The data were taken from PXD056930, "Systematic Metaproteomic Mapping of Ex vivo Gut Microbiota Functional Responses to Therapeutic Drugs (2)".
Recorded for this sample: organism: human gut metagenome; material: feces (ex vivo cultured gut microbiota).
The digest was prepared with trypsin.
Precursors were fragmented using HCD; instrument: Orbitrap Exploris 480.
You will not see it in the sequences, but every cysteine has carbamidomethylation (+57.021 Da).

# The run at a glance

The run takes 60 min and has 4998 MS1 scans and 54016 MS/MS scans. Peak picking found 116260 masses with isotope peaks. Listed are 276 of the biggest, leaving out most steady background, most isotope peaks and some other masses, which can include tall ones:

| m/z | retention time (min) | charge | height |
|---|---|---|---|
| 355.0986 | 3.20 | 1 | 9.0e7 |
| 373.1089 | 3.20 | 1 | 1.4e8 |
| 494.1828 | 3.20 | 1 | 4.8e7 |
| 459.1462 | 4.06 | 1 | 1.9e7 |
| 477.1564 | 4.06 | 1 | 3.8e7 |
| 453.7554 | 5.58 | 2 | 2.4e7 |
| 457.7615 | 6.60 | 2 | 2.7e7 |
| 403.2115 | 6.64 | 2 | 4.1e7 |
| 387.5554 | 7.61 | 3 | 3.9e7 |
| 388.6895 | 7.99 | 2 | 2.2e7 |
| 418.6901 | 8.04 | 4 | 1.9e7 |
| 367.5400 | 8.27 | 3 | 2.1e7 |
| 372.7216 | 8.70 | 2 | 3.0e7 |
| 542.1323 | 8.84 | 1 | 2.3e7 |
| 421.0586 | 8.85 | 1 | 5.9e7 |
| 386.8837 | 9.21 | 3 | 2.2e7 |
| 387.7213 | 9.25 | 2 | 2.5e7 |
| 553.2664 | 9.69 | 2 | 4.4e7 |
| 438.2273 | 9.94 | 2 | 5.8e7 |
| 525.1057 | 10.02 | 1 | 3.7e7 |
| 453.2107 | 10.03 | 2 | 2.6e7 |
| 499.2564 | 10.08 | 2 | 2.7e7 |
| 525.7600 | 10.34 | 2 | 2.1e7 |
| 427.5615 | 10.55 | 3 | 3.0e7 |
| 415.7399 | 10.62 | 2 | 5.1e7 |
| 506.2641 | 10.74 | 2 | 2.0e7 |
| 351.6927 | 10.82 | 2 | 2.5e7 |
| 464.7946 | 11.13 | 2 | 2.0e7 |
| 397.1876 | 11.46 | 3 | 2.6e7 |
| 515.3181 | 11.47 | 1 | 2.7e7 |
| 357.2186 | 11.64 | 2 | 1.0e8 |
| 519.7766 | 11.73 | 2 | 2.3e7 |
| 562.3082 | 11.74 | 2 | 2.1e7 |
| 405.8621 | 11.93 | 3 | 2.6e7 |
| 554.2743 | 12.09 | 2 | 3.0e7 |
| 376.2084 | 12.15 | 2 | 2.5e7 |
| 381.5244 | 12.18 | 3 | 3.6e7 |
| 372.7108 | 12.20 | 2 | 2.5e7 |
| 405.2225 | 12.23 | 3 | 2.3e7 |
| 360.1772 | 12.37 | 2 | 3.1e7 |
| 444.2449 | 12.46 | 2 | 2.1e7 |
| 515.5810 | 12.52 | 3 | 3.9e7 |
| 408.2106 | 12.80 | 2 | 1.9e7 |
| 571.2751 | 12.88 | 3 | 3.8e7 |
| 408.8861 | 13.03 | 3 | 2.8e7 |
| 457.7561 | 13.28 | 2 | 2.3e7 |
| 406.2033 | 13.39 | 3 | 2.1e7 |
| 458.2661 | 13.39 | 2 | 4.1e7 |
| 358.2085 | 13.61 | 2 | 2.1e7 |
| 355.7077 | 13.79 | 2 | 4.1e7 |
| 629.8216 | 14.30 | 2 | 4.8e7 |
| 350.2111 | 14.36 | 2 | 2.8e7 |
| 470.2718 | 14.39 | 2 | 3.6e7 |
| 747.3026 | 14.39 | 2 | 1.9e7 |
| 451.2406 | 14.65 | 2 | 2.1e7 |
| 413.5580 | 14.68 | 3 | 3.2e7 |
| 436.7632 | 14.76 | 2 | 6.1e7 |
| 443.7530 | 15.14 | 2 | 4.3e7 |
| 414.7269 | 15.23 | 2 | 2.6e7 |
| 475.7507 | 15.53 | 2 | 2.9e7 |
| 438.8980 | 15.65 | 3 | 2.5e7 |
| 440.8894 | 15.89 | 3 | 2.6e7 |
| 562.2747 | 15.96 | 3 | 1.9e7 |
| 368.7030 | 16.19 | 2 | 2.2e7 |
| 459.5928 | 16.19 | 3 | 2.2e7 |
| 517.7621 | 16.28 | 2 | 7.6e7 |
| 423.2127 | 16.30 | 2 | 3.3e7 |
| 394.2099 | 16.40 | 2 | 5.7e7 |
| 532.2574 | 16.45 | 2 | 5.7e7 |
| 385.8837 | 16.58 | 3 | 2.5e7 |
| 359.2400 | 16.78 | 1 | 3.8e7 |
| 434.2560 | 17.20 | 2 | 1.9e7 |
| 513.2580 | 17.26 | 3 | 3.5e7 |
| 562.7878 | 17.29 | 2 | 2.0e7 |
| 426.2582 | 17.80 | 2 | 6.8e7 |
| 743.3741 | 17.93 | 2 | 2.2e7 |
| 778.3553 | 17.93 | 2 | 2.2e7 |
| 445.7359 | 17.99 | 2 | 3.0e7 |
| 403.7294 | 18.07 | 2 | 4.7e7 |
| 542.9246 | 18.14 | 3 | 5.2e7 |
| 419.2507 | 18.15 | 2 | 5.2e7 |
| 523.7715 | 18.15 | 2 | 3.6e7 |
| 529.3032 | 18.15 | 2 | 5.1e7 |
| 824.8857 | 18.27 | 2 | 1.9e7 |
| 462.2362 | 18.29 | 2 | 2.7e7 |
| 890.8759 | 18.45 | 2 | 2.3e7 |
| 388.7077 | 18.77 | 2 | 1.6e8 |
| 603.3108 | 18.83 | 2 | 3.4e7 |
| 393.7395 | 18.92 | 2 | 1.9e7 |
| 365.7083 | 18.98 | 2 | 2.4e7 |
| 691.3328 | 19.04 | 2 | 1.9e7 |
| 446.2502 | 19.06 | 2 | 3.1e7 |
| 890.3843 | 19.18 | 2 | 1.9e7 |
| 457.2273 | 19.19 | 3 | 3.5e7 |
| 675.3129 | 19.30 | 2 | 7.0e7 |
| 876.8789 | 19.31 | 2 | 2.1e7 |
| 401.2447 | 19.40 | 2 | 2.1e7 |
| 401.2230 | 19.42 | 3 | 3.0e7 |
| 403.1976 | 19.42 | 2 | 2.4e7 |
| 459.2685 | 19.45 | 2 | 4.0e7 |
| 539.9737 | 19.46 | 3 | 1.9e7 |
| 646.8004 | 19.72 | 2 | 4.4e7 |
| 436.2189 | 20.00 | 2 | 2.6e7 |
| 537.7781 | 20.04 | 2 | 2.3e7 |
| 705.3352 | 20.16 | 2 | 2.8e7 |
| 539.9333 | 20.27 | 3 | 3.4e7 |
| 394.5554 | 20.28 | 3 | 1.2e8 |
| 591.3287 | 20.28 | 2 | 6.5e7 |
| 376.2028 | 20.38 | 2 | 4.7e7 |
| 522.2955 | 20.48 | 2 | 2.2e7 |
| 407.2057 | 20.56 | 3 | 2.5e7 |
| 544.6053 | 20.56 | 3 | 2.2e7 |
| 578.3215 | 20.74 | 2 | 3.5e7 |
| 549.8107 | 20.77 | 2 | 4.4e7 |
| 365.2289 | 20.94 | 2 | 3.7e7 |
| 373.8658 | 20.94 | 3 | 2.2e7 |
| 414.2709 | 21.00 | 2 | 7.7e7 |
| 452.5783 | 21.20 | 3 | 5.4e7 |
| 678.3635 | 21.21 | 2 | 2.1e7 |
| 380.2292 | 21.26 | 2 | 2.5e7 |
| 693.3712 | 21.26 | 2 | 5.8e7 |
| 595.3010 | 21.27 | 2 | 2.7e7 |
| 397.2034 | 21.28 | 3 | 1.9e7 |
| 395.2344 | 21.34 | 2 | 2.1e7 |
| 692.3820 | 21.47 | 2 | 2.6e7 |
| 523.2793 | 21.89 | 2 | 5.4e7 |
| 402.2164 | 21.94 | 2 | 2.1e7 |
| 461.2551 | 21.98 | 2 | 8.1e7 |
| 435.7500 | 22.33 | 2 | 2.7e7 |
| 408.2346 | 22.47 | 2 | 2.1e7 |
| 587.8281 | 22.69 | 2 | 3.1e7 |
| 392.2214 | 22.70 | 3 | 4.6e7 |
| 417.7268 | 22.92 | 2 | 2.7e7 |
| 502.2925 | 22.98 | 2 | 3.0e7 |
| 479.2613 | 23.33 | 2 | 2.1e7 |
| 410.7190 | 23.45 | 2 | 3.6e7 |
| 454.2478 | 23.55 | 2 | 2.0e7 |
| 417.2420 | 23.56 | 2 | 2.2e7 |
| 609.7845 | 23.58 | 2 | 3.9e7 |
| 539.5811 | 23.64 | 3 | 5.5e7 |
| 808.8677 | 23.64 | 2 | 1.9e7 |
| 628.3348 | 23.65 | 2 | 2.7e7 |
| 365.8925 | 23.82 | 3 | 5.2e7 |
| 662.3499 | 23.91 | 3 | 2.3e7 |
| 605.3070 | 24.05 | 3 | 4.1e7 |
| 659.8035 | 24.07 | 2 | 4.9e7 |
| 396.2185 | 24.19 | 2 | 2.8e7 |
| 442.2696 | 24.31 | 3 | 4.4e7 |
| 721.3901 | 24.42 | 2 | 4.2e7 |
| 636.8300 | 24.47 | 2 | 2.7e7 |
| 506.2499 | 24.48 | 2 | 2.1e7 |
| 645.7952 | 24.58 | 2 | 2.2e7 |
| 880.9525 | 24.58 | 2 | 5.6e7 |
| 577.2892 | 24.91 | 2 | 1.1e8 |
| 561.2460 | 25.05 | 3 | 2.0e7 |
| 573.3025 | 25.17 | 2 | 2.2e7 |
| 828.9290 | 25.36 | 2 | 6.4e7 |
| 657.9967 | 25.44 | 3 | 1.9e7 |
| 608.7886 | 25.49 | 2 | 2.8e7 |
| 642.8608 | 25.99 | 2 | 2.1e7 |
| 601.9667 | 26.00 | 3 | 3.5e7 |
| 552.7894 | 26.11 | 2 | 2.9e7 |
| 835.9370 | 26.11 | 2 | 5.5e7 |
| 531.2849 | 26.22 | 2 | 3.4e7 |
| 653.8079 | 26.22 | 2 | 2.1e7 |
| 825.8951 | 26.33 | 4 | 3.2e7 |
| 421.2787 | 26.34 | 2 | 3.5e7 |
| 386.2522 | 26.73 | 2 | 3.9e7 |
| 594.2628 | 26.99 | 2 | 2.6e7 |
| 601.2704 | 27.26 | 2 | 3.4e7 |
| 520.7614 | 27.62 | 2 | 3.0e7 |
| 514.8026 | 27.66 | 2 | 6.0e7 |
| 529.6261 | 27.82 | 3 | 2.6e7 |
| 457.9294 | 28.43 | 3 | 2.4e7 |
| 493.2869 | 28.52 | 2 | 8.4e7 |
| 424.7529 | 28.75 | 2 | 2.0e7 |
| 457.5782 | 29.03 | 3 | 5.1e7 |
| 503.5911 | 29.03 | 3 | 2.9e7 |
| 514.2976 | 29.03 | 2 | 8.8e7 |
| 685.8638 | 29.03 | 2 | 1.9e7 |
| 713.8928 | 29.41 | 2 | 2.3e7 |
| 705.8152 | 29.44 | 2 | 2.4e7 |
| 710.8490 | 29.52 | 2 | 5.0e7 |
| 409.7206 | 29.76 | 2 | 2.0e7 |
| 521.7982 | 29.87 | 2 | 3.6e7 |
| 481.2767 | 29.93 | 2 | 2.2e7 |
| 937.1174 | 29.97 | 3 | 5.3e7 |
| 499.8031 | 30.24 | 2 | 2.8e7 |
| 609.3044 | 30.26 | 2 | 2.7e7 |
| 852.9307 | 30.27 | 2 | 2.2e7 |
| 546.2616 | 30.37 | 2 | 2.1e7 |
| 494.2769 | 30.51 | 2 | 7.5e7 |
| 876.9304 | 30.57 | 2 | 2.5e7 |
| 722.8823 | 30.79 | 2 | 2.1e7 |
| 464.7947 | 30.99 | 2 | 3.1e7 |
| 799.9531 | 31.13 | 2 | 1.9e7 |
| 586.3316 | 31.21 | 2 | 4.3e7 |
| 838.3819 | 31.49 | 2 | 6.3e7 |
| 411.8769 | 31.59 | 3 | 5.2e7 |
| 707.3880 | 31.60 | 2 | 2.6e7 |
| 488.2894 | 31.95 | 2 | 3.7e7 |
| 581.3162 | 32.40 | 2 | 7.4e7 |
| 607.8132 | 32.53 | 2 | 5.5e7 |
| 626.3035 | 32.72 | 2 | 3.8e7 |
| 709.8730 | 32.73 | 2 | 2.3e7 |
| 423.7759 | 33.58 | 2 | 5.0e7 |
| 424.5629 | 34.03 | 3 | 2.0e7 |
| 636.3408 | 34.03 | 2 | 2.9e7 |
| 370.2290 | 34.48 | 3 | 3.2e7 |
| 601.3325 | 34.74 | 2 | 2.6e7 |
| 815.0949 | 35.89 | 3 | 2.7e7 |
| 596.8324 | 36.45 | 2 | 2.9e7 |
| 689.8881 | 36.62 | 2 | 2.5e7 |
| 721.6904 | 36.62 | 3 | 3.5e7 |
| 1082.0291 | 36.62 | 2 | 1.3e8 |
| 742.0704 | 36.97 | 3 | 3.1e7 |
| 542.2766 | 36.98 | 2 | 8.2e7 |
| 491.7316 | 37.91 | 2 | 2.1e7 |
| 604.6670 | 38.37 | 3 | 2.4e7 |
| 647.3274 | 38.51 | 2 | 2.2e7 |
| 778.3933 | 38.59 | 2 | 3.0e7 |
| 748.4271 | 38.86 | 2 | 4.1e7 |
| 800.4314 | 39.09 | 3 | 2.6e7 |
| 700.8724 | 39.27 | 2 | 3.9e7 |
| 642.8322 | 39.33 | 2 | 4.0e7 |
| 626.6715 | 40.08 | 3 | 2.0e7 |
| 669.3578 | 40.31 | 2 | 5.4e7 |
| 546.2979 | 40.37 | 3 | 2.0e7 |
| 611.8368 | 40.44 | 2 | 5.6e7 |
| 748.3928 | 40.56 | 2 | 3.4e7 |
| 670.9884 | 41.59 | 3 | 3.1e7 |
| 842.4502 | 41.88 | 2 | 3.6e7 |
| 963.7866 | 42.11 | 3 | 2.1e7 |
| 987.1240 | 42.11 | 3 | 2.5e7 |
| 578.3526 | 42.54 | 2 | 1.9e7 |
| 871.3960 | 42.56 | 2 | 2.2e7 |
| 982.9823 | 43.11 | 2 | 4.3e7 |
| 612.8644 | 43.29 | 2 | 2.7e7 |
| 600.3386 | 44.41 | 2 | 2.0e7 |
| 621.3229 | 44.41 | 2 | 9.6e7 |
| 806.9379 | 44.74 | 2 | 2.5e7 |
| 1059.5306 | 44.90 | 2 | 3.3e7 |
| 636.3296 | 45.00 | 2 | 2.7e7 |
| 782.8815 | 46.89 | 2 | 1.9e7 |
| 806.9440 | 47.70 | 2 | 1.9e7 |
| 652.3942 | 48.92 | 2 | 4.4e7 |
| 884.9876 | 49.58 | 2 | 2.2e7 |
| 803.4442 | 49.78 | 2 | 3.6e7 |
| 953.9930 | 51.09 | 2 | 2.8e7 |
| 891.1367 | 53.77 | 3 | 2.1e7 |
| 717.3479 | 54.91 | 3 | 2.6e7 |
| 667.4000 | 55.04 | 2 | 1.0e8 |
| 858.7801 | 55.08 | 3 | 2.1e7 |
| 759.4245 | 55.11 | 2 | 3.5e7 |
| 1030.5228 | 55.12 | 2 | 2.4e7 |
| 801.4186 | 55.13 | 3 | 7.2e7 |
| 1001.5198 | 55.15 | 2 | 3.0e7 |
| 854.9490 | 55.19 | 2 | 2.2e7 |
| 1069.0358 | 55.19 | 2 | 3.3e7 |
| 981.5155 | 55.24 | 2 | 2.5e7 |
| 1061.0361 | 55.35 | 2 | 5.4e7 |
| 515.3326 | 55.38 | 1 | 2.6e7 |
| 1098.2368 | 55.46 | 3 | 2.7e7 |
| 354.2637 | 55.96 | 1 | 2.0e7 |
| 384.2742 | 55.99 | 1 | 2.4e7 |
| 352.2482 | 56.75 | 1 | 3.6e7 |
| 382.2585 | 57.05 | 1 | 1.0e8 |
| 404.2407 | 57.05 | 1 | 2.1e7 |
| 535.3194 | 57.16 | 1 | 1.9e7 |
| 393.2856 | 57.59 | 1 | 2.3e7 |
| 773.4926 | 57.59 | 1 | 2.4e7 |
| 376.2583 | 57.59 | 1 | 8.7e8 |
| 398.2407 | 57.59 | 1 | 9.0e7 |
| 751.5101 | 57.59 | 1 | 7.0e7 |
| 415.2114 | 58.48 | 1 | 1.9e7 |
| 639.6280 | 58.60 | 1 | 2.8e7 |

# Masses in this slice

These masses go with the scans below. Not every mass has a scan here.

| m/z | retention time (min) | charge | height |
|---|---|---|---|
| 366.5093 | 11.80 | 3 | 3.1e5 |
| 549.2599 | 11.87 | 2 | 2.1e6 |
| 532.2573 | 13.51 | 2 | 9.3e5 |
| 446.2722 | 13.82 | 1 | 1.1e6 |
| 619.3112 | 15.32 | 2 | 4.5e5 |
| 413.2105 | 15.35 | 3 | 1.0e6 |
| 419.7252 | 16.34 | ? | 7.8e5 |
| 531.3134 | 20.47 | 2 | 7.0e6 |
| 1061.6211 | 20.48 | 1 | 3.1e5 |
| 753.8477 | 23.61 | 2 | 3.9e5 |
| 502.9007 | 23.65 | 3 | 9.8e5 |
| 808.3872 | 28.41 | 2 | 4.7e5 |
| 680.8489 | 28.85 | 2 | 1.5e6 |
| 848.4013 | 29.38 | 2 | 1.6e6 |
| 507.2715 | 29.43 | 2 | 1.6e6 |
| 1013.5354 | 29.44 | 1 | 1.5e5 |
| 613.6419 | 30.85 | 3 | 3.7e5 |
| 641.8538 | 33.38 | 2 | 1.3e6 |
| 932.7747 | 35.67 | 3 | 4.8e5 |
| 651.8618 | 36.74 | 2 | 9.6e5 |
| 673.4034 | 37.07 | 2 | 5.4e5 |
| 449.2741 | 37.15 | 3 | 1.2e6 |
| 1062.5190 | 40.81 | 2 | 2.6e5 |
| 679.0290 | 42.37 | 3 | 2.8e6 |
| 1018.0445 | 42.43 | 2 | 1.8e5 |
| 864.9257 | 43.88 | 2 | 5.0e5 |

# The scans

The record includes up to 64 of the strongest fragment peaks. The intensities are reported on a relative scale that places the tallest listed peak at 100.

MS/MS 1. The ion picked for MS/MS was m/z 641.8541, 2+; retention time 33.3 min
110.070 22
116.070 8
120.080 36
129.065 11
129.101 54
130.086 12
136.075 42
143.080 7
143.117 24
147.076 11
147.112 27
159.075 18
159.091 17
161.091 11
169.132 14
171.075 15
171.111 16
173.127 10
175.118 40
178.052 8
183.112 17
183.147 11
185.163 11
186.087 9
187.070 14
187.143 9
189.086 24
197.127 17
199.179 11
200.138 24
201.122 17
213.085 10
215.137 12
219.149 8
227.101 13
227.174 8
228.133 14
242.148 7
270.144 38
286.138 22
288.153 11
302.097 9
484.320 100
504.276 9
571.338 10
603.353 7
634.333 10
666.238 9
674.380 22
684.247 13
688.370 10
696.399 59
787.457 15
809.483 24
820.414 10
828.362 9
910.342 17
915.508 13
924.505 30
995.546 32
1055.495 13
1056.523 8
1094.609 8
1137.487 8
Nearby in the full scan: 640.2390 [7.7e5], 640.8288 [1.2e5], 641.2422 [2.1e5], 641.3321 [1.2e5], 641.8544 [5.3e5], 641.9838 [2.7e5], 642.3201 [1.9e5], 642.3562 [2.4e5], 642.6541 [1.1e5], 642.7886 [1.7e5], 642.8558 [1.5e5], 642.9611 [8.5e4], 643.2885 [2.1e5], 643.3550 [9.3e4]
Candidate: STVADLPDPVIR
How sure: high, 99%
Explained peaks: 175.118 [y1] | 484.320 [y4] | 696.399 [y6] | 809.483 [y7] | 924.505 [y8] | 995.546 [y9] | 1094.609 [y10] | 189.086 [b2] | 288.153 [b3] | 171.075 [b2-H2O] | 270.144 [b3-H2O] | 161.091 [a2] | 286.138 [internal VAD]

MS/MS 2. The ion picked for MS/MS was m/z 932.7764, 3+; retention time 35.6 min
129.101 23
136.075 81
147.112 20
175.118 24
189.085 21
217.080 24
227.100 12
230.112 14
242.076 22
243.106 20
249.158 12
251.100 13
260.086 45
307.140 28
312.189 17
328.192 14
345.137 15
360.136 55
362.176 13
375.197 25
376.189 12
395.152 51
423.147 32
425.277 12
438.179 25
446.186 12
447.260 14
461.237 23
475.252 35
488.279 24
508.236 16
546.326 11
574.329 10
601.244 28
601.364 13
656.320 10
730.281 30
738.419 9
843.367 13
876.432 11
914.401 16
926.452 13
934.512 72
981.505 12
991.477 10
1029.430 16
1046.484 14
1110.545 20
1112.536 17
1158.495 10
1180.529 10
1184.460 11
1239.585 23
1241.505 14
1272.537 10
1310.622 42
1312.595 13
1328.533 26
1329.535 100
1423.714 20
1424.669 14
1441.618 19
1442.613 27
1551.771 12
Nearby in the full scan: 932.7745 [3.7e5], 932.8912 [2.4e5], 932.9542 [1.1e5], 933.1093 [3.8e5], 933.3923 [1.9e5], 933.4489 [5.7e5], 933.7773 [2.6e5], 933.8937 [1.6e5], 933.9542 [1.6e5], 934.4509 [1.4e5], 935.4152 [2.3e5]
Candidate: SEQTQNQETAQQLAEEENHIIAER
How sure: high, 99%
Explained peaks: 175.118 [y1] | 375.197 [y3] | 488.279 [y4] | 601.364 [y5] | 738.419 [y6] | 981.505 [y8] | 1110.545 [y9] | 1239.585 [y10] | 1310.622 [y11] | 1423.714 [y12] | 1551.771 [y13] | 926.452 [y16 2+] | 217.080 [b2] | 345.137 [b3] | 446.186 [b4] | 1046.484 [y18-NH3 2+] | 189.085 [a2]
Apparently also in the isolation window: GSDYIGDQDAIEYMCK (2+), giving 147.112 [y1] | 260.086 [b3] | 307.140 [y2] | 423.147 [b4] | 438.179 [y3] | 601.244 [y4] | 730.281 [y5] | 843.367 [y6] | 914.401 [y7] | 1029.430 [y8] | 1329.535 [y11] | 1442.613 [y12]

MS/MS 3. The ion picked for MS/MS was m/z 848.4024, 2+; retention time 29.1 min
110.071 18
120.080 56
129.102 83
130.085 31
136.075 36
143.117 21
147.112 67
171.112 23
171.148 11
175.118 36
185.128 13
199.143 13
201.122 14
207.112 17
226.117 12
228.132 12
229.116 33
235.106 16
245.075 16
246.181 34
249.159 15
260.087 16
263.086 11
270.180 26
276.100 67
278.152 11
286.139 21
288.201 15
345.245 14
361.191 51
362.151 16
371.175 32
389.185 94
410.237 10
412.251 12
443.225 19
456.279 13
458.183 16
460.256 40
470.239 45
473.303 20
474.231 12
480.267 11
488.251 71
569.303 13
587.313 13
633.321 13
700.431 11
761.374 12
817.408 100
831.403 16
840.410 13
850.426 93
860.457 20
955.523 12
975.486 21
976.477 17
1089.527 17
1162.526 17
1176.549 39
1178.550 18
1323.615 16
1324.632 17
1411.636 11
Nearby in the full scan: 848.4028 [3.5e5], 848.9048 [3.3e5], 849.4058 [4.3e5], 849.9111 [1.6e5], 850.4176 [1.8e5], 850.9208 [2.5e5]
Candidate: IGDSFSNDCNIQVVK
How sure: high, 99%
Explained peaks: 147.112 [y1] | 246.181 [y2] | 345.245 [y3] | 473.303 [y4] | 700.431 [y6] | 860.457 [y7] | 975.486 [y8] | 488.251 [y8 2+] | 1089.527 [y9] | 1176.549 [y10] | 1323.615 [y11] | 171.112 [b2] | 286.139 [b3] | 129.102 [y1-H2O] | 130.085 [y1-NH3] | 456.279 [y4-NH3] | 143.117 [a2] | 260.087 [internal GDS] | 120.080 [imm(F)]

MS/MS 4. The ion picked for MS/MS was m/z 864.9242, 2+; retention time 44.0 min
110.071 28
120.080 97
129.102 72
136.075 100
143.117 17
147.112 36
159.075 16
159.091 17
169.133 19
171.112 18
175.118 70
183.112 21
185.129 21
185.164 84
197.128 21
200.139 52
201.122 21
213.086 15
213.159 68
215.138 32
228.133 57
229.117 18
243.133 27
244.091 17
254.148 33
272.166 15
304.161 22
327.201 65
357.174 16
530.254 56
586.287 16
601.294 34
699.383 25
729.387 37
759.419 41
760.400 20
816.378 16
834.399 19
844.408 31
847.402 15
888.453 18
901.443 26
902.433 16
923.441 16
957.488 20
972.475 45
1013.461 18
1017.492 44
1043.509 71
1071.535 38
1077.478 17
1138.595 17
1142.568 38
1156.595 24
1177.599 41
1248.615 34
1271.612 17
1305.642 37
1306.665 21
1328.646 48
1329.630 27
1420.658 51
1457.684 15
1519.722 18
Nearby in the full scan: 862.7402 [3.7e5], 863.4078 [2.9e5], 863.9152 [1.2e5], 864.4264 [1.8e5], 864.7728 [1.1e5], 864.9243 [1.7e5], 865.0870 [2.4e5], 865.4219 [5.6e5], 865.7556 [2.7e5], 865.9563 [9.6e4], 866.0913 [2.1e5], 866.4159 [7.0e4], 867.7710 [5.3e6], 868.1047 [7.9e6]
Candidate: GTLEGDIAASDITFYR
How sure: high, 99%
Explained peaks: 175.118 [y1] | 586.287 [y4] | 699.383 [y5] | 901.443 [y7] | 972.475 [y8] | 1043.509 [y9] | 1156.595 [y10] | 1271.612 [y11] | 1328.646 [y12] | 1457.684 [y13] | 159.075 [b2] | 272.166 [b3] | 1138.595 [y10-H2O] | 254.148 [b3-H2O] | 357.174 [internal GDIA] | 120.080 [imm(F)] | 136.075 [imm(Y)]

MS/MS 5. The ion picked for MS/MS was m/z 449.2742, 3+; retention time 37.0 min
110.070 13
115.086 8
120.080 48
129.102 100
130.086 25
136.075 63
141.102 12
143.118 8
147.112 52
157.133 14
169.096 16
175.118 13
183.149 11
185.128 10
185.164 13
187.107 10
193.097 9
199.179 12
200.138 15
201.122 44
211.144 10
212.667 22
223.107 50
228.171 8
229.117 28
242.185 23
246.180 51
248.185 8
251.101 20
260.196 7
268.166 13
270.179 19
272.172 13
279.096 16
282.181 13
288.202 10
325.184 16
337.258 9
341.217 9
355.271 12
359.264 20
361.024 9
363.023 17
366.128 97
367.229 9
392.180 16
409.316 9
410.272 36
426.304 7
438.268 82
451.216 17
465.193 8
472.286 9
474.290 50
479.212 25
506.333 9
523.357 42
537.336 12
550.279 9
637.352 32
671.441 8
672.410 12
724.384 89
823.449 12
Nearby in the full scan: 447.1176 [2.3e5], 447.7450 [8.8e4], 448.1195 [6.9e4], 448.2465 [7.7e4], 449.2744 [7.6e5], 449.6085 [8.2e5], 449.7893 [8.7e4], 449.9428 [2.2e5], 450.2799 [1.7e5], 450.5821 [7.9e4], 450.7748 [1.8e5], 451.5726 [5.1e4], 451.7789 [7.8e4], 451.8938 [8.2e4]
Candidate: IKLPAVSYDIVK
How sure: high, 99%
Explained peaks: 147.112 [y1] | 246.180 [y2] | 359.264 [y3] | 474.290 [y4] | 637.352 [y5] | 724.384 [y6] | 823.449 [y7] | 242.185 [b2] | 355.271 [b3] | 523.357 [b5] | 129.102 [y1-H2O] | 130.086 [y1-NH3] | 228.171 [y2-H2O] | 337.258 [b3-H2O] | 506.333 [b5-NH3] | 268.166 [internal PAV] | 282.181 [internal LPA] | 366.128 [internal SYD] | 392.180 [internal YDI] | 410.272 [internal KLPA] | 465.193 [internal VSYD] | 479.212 [internal SYDI] | 136.075 [imm(Y)]

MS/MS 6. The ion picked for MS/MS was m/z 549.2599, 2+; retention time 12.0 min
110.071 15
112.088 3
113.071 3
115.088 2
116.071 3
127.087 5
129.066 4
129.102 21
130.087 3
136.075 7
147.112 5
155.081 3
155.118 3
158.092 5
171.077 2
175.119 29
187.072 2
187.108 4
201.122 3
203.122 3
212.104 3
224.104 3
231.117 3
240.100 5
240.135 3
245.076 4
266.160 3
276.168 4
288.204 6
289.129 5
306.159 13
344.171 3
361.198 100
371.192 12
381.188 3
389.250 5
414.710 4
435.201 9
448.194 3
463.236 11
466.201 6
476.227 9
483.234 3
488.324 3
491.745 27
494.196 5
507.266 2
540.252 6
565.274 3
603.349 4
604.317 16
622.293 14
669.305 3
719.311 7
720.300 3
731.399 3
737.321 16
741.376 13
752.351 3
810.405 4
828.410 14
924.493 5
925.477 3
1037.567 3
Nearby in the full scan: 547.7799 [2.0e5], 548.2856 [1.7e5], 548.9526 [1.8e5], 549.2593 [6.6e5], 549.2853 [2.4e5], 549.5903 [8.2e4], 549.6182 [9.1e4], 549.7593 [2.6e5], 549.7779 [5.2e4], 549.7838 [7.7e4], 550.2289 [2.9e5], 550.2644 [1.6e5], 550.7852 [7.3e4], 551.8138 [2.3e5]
Candidate: DGPSHKDWR
How sure: high, 99%
Explained peaks: 175.119 [y1] | 361.198 [y2] | 476.227 [y3] | 604.317 [y4] | 741.376 [y5] | 371.192 [y5 2+] | 828.410 [y6] | 414.710 [y6 2+] | 925.477 [y7] | 463.236 [y7 2+] | 491.745 [y8 2+] | 494.196 [b5] | 622.293 [b6] | 737.321 [b7] | 158.092 [y1-NH3] | 344.171 [y2-NH3] | 810.405 [y6-H2O] | 483.234 [y8-NH3 2+] | 719.311 [b7-H2O] | 720.300 [b7-NH3] | 466.201 [a5] | 540.252 [p-H2O 2+] | 127.087 [internal GP-CO] | 155.081 [internal GP] | 266.160 [internal HK] | 381.188 [internal HKD] | 565.274 [internal PSHKD] | 110.071 [imm(H)] | 112.088 [imm(R-NH3)]

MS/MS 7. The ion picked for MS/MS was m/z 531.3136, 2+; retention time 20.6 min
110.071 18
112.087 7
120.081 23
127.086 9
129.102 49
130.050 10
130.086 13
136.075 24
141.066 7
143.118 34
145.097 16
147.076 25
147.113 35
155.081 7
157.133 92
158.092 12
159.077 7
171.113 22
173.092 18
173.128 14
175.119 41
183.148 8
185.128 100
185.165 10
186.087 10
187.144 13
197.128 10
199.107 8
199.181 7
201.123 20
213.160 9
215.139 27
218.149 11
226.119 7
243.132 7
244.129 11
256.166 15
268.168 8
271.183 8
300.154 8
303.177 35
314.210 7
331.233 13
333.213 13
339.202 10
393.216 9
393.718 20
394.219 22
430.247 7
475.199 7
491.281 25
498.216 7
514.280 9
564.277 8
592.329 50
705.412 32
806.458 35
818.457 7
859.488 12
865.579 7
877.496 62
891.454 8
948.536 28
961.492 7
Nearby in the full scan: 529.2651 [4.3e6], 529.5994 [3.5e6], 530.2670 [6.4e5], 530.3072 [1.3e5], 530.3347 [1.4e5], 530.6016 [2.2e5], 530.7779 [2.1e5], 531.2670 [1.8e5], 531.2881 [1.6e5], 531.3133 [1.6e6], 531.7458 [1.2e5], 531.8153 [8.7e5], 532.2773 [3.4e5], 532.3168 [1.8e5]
Candidate: LAATLTGTSVK
How sure: high, 99%
Explained peaks: 147.113 [y1] | 333.213 [y3] | 491.281 [y5] | 592.329 [y6] | 705.412 [y7] | 806.458 [y8] | 877.496 [y9] | 948.536 [y10] | 185.128 [b2] | 256.166 [b3] | 129.102 [y1-H2O] | 130.086 [y1-NH3] | 859.488 [y9-H2O] | 430.247 [y9-H2O 2+] | 339.202 [b4-H2O] | 157.133 [a2] | 141.066 [internal TG-H2O] | 145.097 [internal AT-CO] | 155.081 [internal AT-H2O] | 159.077 [internal TG] | 173.092 [internal AT] | 187.144 [internal TL-CO] | 197.128 [internal TL-H2O] | 215.139 [internal TL] | 226.119 [internal AAT-H2O] | 244.129 [internal AAT]

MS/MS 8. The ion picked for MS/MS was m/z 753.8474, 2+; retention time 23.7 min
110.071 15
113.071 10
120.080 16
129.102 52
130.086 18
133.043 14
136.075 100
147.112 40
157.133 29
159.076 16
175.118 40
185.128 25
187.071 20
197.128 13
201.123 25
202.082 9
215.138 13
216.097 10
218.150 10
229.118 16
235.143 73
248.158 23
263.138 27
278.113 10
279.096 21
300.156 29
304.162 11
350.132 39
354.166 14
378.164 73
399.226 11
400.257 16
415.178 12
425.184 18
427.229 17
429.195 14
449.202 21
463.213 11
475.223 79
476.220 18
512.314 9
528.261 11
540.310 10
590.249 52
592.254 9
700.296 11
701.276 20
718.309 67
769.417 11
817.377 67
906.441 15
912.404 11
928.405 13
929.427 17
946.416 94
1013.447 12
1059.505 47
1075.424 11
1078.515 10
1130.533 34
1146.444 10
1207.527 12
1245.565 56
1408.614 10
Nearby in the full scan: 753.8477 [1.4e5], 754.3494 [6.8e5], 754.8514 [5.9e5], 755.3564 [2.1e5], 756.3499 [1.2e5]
Candidate: ADIDYCHAEALTK
How sure: high, 99%
Explained peaks: 147.112 [y1] | 248.158 [y2] | 769.417 [y7] | 1207.527 [y10] | 187.071 [b2] | 300.156 [b3] | 415.178 [b4] | 1075.424 [b9] | 1146.444 [b10] | 129.102 [y1-H2O] | 130.086 [y1-NH3] | 159.076 [a2] | 110.071 [imm(H)] | 133.043 [imm(C(cam))] | 136.075 [imm(Y)]

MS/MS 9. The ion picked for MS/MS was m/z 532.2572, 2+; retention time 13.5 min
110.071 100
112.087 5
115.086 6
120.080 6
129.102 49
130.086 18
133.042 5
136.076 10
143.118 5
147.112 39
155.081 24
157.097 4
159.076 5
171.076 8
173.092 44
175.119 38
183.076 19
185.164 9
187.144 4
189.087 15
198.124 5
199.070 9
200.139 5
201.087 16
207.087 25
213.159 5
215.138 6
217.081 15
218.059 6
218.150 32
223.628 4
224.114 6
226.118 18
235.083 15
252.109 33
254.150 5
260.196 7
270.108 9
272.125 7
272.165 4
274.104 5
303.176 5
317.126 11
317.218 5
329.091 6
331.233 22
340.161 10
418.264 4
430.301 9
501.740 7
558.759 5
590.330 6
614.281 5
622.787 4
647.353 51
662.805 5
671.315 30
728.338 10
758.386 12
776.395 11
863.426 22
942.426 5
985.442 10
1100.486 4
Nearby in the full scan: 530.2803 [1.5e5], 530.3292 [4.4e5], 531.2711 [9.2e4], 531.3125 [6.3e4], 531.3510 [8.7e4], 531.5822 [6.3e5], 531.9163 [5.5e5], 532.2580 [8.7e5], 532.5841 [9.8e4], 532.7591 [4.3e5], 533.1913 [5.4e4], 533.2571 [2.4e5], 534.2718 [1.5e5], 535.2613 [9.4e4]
Candidate: EASEGCVLAK
How sure: high, 99%
Explained peaks: 147.112 [y1] | 218.150 [y2] | 331.233 [y3] | 430.301 [y4] | 590.330 [y5] | 647.353 [y6] | 776.395 [y7] | 863.426 [y8] | 201.087 [b2] | 129.102 [y1-H2O] | 130.086 [y1-NH3] | 200.139 [y2-H2O] | 758.386 [y7-H2O] | 183.076 [b2-H2O] | 270.108 [b3-H2O] | 173.092 [a2] | 274.104 [internal SEG] | 317.126 [internal GCV] | 133.042 [imm(C(cam))]

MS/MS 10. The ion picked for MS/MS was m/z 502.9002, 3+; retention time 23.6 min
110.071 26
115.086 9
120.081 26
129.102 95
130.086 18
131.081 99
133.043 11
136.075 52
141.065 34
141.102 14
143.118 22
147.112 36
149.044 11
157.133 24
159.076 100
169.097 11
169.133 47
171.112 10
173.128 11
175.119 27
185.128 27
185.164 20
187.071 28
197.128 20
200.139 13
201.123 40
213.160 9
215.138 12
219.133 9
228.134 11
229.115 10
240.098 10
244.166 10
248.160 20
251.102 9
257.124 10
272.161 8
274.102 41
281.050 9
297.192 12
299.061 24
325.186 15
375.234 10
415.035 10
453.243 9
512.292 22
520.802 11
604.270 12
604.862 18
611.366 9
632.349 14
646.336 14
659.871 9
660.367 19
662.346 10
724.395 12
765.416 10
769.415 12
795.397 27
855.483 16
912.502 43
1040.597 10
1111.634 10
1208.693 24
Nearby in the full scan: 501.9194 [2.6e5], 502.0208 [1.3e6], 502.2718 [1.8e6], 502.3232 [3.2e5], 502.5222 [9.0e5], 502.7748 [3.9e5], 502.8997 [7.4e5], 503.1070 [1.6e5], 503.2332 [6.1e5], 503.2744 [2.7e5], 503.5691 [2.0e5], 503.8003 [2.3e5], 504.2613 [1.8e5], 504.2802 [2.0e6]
Same neutral mass as scan 8, in a different charge state and at about the same time. Recurring here: that scan's b2, y1, y2 and y7.
Candidate: ADIDYCHAEALTK
How sure: high, 99%
Explained peaks: 147.112 [y1] | 248.160 [y2] | 632.349 [y6] | 769.415 [y7] | 604.270 [y10 2+] | 187.071 [b2] | 129.102 [y1-H2O] | 130.086 [y1-NH3] | 159.076 [a2] | 272.161 [a3] | 110.071 [imm(H)] | 133.043 [imm(C(cam))] | 136.075 [imm(Y)]
Apparently also in the isolation window: SADAPVQQPAKGPFVHSLR (4+), giving 175.119 [y1] | 274.102 [b3] | 375.234 [y3] | 512.292 [y4] | 855.483 [y7] | 912.502 [y8] | 1040.597 [y9] | 1111.634 [y10]

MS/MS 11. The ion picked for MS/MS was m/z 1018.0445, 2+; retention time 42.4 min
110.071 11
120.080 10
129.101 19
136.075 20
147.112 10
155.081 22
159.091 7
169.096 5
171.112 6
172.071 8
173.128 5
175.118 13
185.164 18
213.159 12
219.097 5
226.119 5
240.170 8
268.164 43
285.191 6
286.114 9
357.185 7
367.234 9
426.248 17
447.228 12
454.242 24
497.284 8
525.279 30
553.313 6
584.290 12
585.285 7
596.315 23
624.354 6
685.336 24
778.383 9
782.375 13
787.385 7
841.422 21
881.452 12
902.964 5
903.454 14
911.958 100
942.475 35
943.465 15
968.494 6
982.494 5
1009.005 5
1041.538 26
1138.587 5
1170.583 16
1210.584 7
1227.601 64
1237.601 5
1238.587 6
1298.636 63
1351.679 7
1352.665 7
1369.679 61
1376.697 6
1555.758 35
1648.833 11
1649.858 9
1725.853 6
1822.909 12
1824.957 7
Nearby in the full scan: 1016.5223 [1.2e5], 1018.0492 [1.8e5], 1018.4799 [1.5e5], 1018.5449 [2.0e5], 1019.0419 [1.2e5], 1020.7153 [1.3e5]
Candidate: VIPGLWAAGEVTGVTHGTNR
How sure: high, 99%
Explained peaks: 175.118 [y1] | 447.228 [y4] | 584.290 [y5] | 685.336 [y6] | 841.422 [y8] | 942.475 [y9] | 1041.538 [y10] | 1170.583 [y11] | 1227.601 [y12] | 1298.636 [y13] | 1369.679 [y14] | 1555.758 [y15] | 778.383 [y15 2+] | 1725.853 [y17] | 1822.909 [y18] | 911.958 [y18 2+] | 968.494 [y19 2+] | 213.159 [b2] | 367.234 [b4] | 1210.584 [y12-NH3] | 1351.679 [y14-H2O] | 1352.665 [y14-NH3] | 902.964 [y18-H2O 2+] | 903.454 [y18-NH3 2+] | 185.164 [a2] | 155.081 [internal PG] | 171.112 [internal GL] | 268.164 [internal IPG] | 454.242 [internal PGLW] | 525.279 [internal PGLWA] | 596.315 [internal PGLWAA] | 110.071 [imm(H)] | 159.091 [imm(W)]

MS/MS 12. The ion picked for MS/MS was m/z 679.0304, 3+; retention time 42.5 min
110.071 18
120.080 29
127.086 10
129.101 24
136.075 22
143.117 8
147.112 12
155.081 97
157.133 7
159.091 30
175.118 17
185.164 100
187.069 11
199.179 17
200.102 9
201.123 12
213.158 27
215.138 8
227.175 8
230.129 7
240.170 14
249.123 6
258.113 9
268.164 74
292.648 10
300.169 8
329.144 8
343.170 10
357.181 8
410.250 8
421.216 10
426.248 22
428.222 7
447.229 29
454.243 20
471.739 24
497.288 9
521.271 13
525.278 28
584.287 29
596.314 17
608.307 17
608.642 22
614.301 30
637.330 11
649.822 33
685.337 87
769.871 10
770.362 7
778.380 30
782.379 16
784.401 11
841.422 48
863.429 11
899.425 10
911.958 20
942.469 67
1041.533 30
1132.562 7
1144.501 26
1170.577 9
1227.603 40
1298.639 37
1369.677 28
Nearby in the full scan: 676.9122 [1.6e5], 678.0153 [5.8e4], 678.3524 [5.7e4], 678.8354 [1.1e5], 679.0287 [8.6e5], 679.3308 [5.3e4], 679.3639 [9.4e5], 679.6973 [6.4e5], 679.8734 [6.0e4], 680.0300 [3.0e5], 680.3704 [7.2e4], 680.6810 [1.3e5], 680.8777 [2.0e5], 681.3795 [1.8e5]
The same neutral mass as scan 11, in a different charge state and at about the same time. Shared peaks include that scan's y9, y10, y11, y12, y13, y14, y15 2+ and y18 2+.
Candidate: VIPGLWAAGEVTGVTHGTNR
How sure: high, 99%
Explained peaks: 175.118 [y1] | 447.229 [y4] | 584.287 [y5] | 292.648 [y5 2+] | 685.337 [y6] | 343.170 [y6 2+] | 784.401 [y7] | 841.422 [y8] | 421.216 [y8 2+] | 942.469 [y9] | 471.739 [y9 2+] | 1041.533 [y10] | 521.271 [y10 2+] | 1170.577 [y11] | 1227.603 [y12] | 614.301 [y12 2+] | 1298.639 [y13] | 649.822 [y13 2+] | 1369.677 [y14] | 778.380 [y15 2+] | 863.429 [y17 2+] | 911.958 [y18 2+] | 608.307 [y18 3+] | 213.158 [b2] | 769.871 [y15-NH3 2+] | 185.164 [a2] | 127.086 [internal PG-CO] | 155.081 [internal PG] | 187.069 [internal GE] | 200.102 [internal AAG] | 201.123 [internal VT] | 268.164 [internal IPG] | 300.169 [internal LW] | 329.144 [internal AAGE] | 454.243 [internal PGLW] | 525.278 [internal PGLWA] | 596.314 [internal PGLWAA] | 110.071 [imm(H)] | 159.091 [imm(W)] | 608.642 [y18 3+ iso1]

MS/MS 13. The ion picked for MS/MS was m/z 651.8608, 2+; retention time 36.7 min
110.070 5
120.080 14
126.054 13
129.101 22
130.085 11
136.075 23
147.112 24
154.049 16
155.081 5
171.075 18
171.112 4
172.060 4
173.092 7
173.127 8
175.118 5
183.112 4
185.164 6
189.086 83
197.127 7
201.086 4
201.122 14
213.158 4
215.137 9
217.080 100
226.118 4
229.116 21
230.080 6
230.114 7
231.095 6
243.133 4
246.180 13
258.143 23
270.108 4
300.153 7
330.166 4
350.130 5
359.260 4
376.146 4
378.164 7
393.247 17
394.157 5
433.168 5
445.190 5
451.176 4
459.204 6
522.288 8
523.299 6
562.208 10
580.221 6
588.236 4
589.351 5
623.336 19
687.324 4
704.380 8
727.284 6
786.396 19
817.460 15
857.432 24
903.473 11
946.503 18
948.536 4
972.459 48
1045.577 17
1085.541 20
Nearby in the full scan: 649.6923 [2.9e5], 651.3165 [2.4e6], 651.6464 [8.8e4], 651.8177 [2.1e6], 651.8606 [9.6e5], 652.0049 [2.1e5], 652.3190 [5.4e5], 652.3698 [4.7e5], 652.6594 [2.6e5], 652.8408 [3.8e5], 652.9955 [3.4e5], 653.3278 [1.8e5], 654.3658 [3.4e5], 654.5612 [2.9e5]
Candidate: SGIVEIDTELVK
How sure: high, 99%
Explained peaks: 147.112 [y1] | 246.180 [y2] | 359.260 [y3] | 589.351 [y5] | 704.380 [y6] | 817.460 [y7] | 946.503 [y8] | 1045.577 [y9] | 258.143 [b3] | 129.101 [y1-H2O] | 130.085 [y1-NH3]
Apparently also in the isolation window: SEIDAYTEFVK (2+), giving 217.080 [b2] | 330.166 [b3] | 393.247 [y3] | 445.190 [b4] | 522.288 [y4] | 623.336 [y5] | 786.396 [y6] | 857.432 [y7] | 972.459 [y8] | 1085.541 [y9]

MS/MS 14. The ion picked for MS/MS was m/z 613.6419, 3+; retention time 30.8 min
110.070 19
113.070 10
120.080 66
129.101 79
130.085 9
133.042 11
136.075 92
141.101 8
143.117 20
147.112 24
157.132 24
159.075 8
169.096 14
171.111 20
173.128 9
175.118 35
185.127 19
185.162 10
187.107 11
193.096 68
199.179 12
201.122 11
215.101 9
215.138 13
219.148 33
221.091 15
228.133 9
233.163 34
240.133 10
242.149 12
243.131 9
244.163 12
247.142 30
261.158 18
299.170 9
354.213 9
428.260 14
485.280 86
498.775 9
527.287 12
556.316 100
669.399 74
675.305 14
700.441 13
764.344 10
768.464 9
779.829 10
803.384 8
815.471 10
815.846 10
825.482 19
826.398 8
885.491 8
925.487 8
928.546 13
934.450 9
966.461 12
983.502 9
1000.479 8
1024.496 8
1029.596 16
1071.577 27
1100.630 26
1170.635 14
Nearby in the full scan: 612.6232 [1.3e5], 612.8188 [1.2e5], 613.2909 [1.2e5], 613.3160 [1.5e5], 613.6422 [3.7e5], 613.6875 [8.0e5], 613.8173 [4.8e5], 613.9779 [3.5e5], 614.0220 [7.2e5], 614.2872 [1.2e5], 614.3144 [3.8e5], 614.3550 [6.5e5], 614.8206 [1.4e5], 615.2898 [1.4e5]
Candidate: GYDSCGVATLDQGVLKR
How sure: fairly high, 90%
Explained peaks: 175.118 [y1] | 700.441 [y6] | 815.471 [y7] | 928.546 [y8] | 1029.596 [y9] | 1100.630 [y10] | 221.091 [b2] | 193.096 [a2] | 228.133 [internal GVA] | 133.042 [imm(C(cam))] | 136.075 [imm(Y)]
Apparently also in the isolation window: VFLKPAAEGTGVIAGGPVR (3+), giving 247.142 [b2] | 428.260 [y4] | 485.280 [y5] | 556.316 [y6] | 669.399 [y7] | 768.464 [y8] | 1071.577 [b11] | 1170.635 [b12]

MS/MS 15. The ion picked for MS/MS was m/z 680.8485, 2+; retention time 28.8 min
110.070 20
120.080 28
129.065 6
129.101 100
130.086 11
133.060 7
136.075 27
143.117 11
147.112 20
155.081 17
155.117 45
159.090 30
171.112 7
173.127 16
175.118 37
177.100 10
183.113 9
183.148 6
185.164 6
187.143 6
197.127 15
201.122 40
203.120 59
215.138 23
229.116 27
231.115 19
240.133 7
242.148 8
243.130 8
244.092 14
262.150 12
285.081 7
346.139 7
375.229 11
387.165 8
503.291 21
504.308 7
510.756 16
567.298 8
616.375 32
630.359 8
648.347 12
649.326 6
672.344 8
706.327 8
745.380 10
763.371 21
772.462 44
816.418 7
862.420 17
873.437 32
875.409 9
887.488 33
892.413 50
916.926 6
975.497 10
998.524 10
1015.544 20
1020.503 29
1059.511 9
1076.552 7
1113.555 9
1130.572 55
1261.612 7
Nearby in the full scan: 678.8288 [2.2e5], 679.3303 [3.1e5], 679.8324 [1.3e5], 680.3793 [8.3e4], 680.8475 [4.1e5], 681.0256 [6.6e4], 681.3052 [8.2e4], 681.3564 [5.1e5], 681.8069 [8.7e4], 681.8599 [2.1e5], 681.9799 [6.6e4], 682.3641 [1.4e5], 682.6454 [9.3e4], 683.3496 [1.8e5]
Candidate: VMDQDGVIQLSR
How sure: high, 99%
Explained peaks: 175.118 [y1] | 262.150 [y2] | 375.229 [y3] | 503.291 [y4] | 616.375 [y5] | 772.462 [y7] | 887.488 [y8] | 1015.544 [y9] | 1130.572 [y10] | 1261.612 [y11] | 231.115 [b2] | 346.139 [b3] | 998.524 [y9-NH3] | 1113.555 [y10-NH3] | 203.120 [a2]

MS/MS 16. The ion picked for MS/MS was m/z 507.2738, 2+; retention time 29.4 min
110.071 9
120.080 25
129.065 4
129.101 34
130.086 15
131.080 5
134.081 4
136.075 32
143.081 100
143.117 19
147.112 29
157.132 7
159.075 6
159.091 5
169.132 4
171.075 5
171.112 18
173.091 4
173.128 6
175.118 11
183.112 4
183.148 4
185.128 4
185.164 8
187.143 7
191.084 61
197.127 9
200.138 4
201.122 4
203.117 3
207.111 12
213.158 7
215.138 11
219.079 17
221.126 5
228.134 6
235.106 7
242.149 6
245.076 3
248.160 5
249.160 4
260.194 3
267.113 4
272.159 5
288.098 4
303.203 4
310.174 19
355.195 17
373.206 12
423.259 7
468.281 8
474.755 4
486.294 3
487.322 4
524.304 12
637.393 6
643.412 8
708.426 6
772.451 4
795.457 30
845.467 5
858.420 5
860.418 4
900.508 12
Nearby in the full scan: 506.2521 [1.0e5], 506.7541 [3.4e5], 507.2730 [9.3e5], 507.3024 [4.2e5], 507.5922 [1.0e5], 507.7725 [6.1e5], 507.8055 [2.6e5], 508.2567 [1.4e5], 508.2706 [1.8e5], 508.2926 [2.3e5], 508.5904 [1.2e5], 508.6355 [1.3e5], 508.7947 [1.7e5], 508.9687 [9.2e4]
Candidate: SMSAITLYK
How sure: fairly high, 90%
Explained peaks: 147.112 [y1] | 310.174 [y2] | 423.259 [y3] | 524.304 [y4] | 637.393 [y5] | 708.426 [y6] | 795.457 [y7] | 219.079 [b2] | 129.101 [y1-H2O] | 130.086 [y1-NH3] | 288.098 [b3-H2O] | 191.084 [a2] | 272.159 [internal SAI] | 373.206 [internal SAIT] | 136.075 [imm(Y)]

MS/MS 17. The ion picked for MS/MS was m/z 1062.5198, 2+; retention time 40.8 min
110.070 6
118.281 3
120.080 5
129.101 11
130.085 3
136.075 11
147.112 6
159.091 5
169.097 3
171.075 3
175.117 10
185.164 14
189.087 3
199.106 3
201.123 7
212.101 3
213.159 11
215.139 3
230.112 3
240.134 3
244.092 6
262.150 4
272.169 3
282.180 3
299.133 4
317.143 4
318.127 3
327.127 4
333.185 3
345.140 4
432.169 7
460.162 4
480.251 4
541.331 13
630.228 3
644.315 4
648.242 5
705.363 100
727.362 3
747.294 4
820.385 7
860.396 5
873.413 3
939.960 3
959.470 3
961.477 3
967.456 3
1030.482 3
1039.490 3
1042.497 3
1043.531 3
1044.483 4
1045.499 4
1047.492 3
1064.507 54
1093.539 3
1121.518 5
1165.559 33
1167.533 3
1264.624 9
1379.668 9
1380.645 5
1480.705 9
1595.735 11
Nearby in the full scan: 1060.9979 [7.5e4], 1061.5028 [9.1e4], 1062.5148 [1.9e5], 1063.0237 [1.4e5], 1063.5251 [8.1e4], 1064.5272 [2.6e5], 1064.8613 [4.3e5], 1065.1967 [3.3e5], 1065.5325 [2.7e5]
Candidate: VISTQDTDVTPFDPGAFASR
How sure: high, 99%
Explained peaks: 175.117 [y1] | 262.150 [y2] | 333.185 [y3] | 480.251 [y4] | 705.363 [y7] | 820.385 [y8] | 967.456 [y9] | 1064.507 [y10] | 1165.559 [y11] | 1264.624 [y12] | 1379.668 [y13] | 1480.705 [y14] | 1595.735 [y15] | 213.159 [b2] | 644.315 [b6] | 860.396 [b8] | 959.470 [b9] | 1047.492 [y10-NH3] | 282.180 [b3-H2O] | 727.362 [b7-H2O] | 1042.497 [b10-H2O] | 185.164 [a2] | 171.075 [internal ST-H2O] | 189.087 [internal ST] | 199.106 [internal TP] | 201.123 [internal IS] | 212.101 [internal TQ-H2O] | 230.112 [internal TQ] | 244.092 [internal QD] | 299.133 [internal STQ-H2O] | 317.143 [internal STQ] | 327.127 [internal TQD-H2O] | 345.140 [internal TQD] | 432.169 [internal STQD] | 460.162 [internal QDTD] | 120.080 [imm(F)]

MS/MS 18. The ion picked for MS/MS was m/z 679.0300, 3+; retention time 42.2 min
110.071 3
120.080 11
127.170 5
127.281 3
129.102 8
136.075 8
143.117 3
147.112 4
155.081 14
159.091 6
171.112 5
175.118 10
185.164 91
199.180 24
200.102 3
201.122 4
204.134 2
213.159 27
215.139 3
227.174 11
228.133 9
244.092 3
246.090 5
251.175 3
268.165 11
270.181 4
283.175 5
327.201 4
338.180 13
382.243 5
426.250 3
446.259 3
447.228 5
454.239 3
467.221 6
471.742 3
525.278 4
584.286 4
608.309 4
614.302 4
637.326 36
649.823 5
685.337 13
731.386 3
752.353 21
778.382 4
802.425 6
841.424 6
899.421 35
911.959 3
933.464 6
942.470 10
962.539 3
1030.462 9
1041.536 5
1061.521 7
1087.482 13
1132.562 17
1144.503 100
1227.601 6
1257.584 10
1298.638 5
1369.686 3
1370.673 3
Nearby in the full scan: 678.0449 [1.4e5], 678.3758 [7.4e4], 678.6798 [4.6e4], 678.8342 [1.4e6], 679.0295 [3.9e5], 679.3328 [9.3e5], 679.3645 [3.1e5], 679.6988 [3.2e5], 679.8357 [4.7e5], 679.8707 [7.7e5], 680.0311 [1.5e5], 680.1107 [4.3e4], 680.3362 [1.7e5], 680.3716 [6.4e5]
The same precursor as scan 12 and at about the same time. The peaks in common include that scan's y12, y12 2+, y13, y13 2+, y14, y15 2+, y18 2+ and y18 3+.
Candidate: VIPGLWAAGEVTGVTHGTNR
How sure: high, 99%
Explained peaks: 175.118 [y1] | 447.228 [y4] | 584.286 [y5] | 685.337 [y6] | 841.424 [y8] | 942.470 [y9] | 471.742 [y9 2+] | 1041.536 [y10] | 1227.601 [y12] | 614.302 [y12 2+] | 1298.638 [y13] | 649.823 [y13 2+] | 1369.686 [y14] | 778.382 [y15 2+] | 911.959 [y18 2+] | 608.309 [y18 3+] | 213.159 [b2] | 185.164 [a2] | 200.102 [internal AAG] | 268.165 [internal IPG] | 338.180 [internal VTH] | 454.239 [internal PGLW] | 525.278 [internal PGLWA] | 110.071 [imm(H)] | 159.091 [imm(W)]

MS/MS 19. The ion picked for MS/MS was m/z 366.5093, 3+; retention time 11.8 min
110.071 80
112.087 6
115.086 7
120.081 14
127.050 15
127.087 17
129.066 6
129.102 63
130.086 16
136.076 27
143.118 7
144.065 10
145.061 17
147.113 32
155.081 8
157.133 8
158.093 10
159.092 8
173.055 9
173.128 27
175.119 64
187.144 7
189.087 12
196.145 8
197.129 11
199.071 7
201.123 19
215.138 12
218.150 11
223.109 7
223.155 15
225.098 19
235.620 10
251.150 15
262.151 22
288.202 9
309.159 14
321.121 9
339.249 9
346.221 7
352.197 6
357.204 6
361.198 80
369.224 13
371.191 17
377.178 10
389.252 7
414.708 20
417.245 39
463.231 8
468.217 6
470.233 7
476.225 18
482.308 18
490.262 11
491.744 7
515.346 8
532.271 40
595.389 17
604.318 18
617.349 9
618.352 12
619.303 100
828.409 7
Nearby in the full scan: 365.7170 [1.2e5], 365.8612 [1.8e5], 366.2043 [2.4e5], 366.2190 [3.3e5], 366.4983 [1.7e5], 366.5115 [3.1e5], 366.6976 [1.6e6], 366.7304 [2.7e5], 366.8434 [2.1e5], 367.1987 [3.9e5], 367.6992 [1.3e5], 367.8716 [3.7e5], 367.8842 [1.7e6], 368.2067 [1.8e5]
Same neutral mass as scan 6, in a different charge state and at about the same time. Recurring here: scan 6's y2, y3, y4, y5 2+, y6, y6 2+, y7 2+ and y8 2+.
Candidate: DGPSHKDWR
How sure: high, 99%
Explained peaks: 175.119 [y1] | 361.198 [y2] | 476.225 [y3] | 604.318 [y4] | 371.191 [y5 2+] | 828.409 [y6] | 414.708 [y6 2+] | 463.231 [y7 2+] | 309.159 [y7 3+] | 491.744 [y8 2+] | 173.055 [b2] | 158.093 [y1-NH3] | 145.061 [a2] | 468.217 [internal SHKD] | 110.071 [imm(H)] | 112.087 [imm(R-NH3)] | 159.092 [imm(W)]

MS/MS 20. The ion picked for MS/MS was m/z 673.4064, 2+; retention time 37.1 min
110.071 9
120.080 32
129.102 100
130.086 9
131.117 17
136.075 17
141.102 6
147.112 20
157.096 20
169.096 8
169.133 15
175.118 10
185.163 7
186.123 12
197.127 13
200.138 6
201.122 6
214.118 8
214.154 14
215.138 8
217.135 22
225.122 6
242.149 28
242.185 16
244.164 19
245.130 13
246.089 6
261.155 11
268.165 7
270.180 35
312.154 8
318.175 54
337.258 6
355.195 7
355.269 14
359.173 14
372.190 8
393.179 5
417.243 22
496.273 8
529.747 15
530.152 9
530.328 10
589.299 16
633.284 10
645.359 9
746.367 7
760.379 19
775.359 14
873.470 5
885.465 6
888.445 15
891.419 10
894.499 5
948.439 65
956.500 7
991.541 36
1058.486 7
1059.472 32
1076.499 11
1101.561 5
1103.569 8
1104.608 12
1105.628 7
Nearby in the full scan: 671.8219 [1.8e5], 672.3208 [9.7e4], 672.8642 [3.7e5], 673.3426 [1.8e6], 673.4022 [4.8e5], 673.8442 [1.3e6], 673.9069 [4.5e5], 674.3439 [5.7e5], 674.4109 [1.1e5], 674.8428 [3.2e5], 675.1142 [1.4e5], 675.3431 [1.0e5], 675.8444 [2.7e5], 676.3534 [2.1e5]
Same neutral mass as scan 5, at another charge and at about the same time. Recurring here: that scan's b2, b3 and y1.
Candidate: IKLPAVSYDIVK
How sure: fairly high, 90%
Explained peaks: 147.112 [y1] | 991.541 [y9] | 496.273 [y9 2+] | 242.185 [b2] | 355.269 [b3] | 129.102 [y1-H2O] | 130.086 [y1-NH3] | 337.258 [b3-H2O] | 136.075 [imm(Y)]

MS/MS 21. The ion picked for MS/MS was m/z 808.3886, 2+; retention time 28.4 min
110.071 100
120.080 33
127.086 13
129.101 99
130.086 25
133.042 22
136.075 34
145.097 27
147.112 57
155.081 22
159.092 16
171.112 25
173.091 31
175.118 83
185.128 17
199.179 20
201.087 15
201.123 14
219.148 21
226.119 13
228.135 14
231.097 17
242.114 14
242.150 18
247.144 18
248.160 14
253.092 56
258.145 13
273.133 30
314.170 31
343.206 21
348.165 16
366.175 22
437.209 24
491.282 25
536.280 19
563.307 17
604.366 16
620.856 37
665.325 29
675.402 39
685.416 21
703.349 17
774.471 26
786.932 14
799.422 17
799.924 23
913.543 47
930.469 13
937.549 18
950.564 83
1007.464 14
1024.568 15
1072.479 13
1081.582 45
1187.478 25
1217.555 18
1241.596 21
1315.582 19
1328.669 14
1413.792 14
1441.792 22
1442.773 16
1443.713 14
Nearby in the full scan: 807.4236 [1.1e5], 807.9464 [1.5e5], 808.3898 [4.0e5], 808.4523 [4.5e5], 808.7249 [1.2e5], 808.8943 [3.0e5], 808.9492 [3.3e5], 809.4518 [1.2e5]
Candidate: ATSDCGSYVALSSAVK
How sure: high, 99%
Explained peaks: 147.112 [y1] | 491.282 [y5] | 604.366 [y6] | 675.402 [y7] | 774.471 [y8] | 937.549 [y9] | 1024.568 [y10] | 1081.582 [y11] | 1241.596 [y12] | 173.091 [b2] | 129.101 [y1-H2O] | 130.086 [y1-NH3] | 155.081 [b2-H2O] | 242.114 [b3-H2O] | 145.097 [a2] | 258.145 [internal SAV] | 133.042 [imm(C(cam))] | 136.075 [imm(Y)]

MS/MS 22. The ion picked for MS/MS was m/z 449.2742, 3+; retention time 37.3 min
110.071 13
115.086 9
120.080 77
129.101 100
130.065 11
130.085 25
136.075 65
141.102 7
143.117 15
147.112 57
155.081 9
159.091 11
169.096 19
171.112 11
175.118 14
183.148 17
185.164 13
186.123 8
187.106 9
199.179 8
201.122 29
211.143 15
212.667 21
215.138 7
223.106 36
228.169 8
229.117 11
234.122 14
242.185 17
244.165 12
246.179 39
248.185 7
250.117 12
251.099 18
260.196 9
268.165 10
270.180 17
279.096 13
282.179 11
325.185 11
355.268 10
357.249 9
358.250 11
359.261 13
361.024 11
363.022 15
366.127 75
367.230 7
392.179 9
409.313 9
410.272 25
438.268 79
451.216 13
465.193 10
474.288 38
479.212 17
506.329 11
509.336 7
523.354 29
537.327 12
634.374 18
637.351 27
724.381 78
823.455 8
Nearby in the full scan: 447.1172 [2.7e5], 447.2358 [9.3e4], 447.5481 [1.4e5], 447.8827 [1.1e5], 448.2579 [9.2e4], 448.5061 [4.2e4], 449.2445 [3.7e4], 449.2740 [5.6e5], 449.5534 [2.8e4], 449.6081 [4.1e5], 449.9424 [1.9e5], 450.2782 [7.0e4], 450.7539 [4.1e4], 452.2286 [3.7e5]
The same precursor as scan 5 and at about the same time. The peaks in common include that scan's b5, y1, y2, y3, y4, y5, y6 and y7.
Candidate: IKLPAVSYDIVK
How sure: high, 99%
Explained peaks: 147.112 [y1] | 246.179 [y2] | 359.261 [y3] | 474.288 [y4] | 637.351 [y5] | 724.381 [y6] | 823.455 [y7] | 242.185 [b2] | 355.268 [b3] | 523.354 [b5] | 129.101 [y1-H2O] | 130.085 [y1-NH3] | 228.169 [y2-H2O] | 506.329 [b5-NH3] | 268.165 [internal PAV] | 282.179 [internal LPA] | 366.127 [internal SYD] | 392.179 [internal YDI] | 410.272 [internal KLPA] | 465.193 [internal VSYD] | 479.212 [internal SYDI] | 136.075 [imm(Y)]

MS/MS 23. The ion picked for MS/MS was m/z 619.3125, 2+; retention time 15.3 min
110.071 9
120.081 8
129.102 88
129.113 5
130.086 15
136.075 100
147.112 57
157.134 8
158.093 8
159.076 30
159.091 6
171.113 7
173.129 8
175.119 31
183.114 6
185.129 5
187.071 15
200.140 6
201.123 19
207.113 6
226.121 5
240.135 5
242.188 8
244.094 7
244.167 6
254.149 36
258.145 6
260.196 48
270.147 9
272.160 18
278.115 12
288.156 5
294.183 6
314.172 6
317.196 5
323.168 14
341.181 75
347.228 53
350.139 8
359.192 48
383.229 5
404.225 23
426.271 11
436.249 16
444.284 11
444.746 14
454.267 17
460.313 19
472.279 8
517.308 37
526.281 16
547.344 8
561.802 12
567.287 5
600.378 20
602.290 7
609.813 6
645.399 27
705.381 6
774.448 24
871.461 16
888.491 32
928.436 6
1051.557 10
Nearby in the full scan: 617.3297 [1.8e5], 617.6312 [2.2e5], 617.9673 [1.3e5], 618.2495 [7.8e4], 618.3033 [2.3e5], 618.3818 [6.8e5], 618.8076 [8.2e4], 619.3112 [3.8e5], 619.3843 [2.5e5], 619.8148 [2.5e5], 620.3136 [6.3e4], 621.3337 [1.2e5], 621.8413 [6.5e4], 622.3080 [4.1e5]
Candidate: DAYNEKLSAAR
How sure: high, 99%
Explained peaks: 175.119 [y1] | 317.196 [y3] | 404.225 [y4] | 517.308 [y5] | 645.399 [y6] | 774.448 [y7] | 888.491 [y8] | 444.746 [y8 2+] | 1051.557 [y9] | 526.281 [y9 2+] | 561.802 [y10 2+] | 187.071 [b2] | 350.139 [b3] | 158.093 [y1-NH3] | 871.461 [y8-NH3] | 159.076 [a2] | 254.149 [internal LSA-H2O] | 272.160 [internal LSA] | 129.113 [imm(R)] | 136.075 [imm(Y)]

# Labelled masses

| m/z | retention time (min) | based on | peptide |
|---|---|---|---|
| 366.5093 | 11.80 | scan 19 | DGPSHKDWR |
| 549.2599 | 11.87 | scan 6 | DGPSHKDWR |
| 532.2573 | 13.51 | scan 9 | EASEGCVLAK |
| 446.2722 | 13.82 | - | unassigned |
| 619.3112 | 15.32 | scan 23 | DAYNEKLSAAR |
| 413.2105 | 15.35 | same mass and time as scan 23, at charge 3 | DAYNEKLSAAR |
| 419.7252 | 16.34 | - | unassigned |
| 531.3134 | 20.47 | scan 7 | LAATLTGTSVK |
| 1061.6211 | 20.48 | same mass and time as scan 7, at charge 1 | LAATLTGTSVK |
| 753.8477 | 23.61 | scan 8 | ADIDYCHAEALTK |
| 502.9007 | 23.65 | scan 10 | ADIDYCHAEALTK |
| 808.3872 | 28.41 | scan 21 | ATSDCGSYVALSSAVK |
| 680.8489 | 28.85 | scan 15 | VMDQDGVIQLSR |
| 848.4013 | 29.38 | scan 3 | IGDSFSNDCNIQVVK |
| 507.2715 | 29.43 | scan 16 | SMSAITLYK |
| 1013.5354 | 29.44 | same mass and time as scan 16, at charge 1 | SMSAITLYK |
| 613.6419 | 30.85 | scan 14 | GYDSCGVATLDQGVLKR |
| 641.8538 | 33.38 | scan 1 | STVADLPDPVIR |
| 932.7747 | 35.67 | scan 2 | SEQTQNQETAQQLAEEENHIIAER |
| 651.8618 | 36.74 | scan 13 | SGIVEIDTELVK |
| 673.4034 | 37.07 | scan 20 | IKLPAVSYDIVK |
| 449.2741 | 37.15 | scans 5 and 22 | IKLPAVSYDIVK |
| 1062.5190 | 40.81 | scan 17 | VISTQDTDVTPFDPGAFASR |
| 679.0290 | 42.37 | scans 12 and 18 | VIPGLWAAGEVTGVTHGTNR |
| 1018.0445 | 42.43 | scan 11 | VIPGLWAAGEVTGVTHGTNR |
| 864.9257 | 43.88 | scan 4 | GTLEGDIAASDITFYR |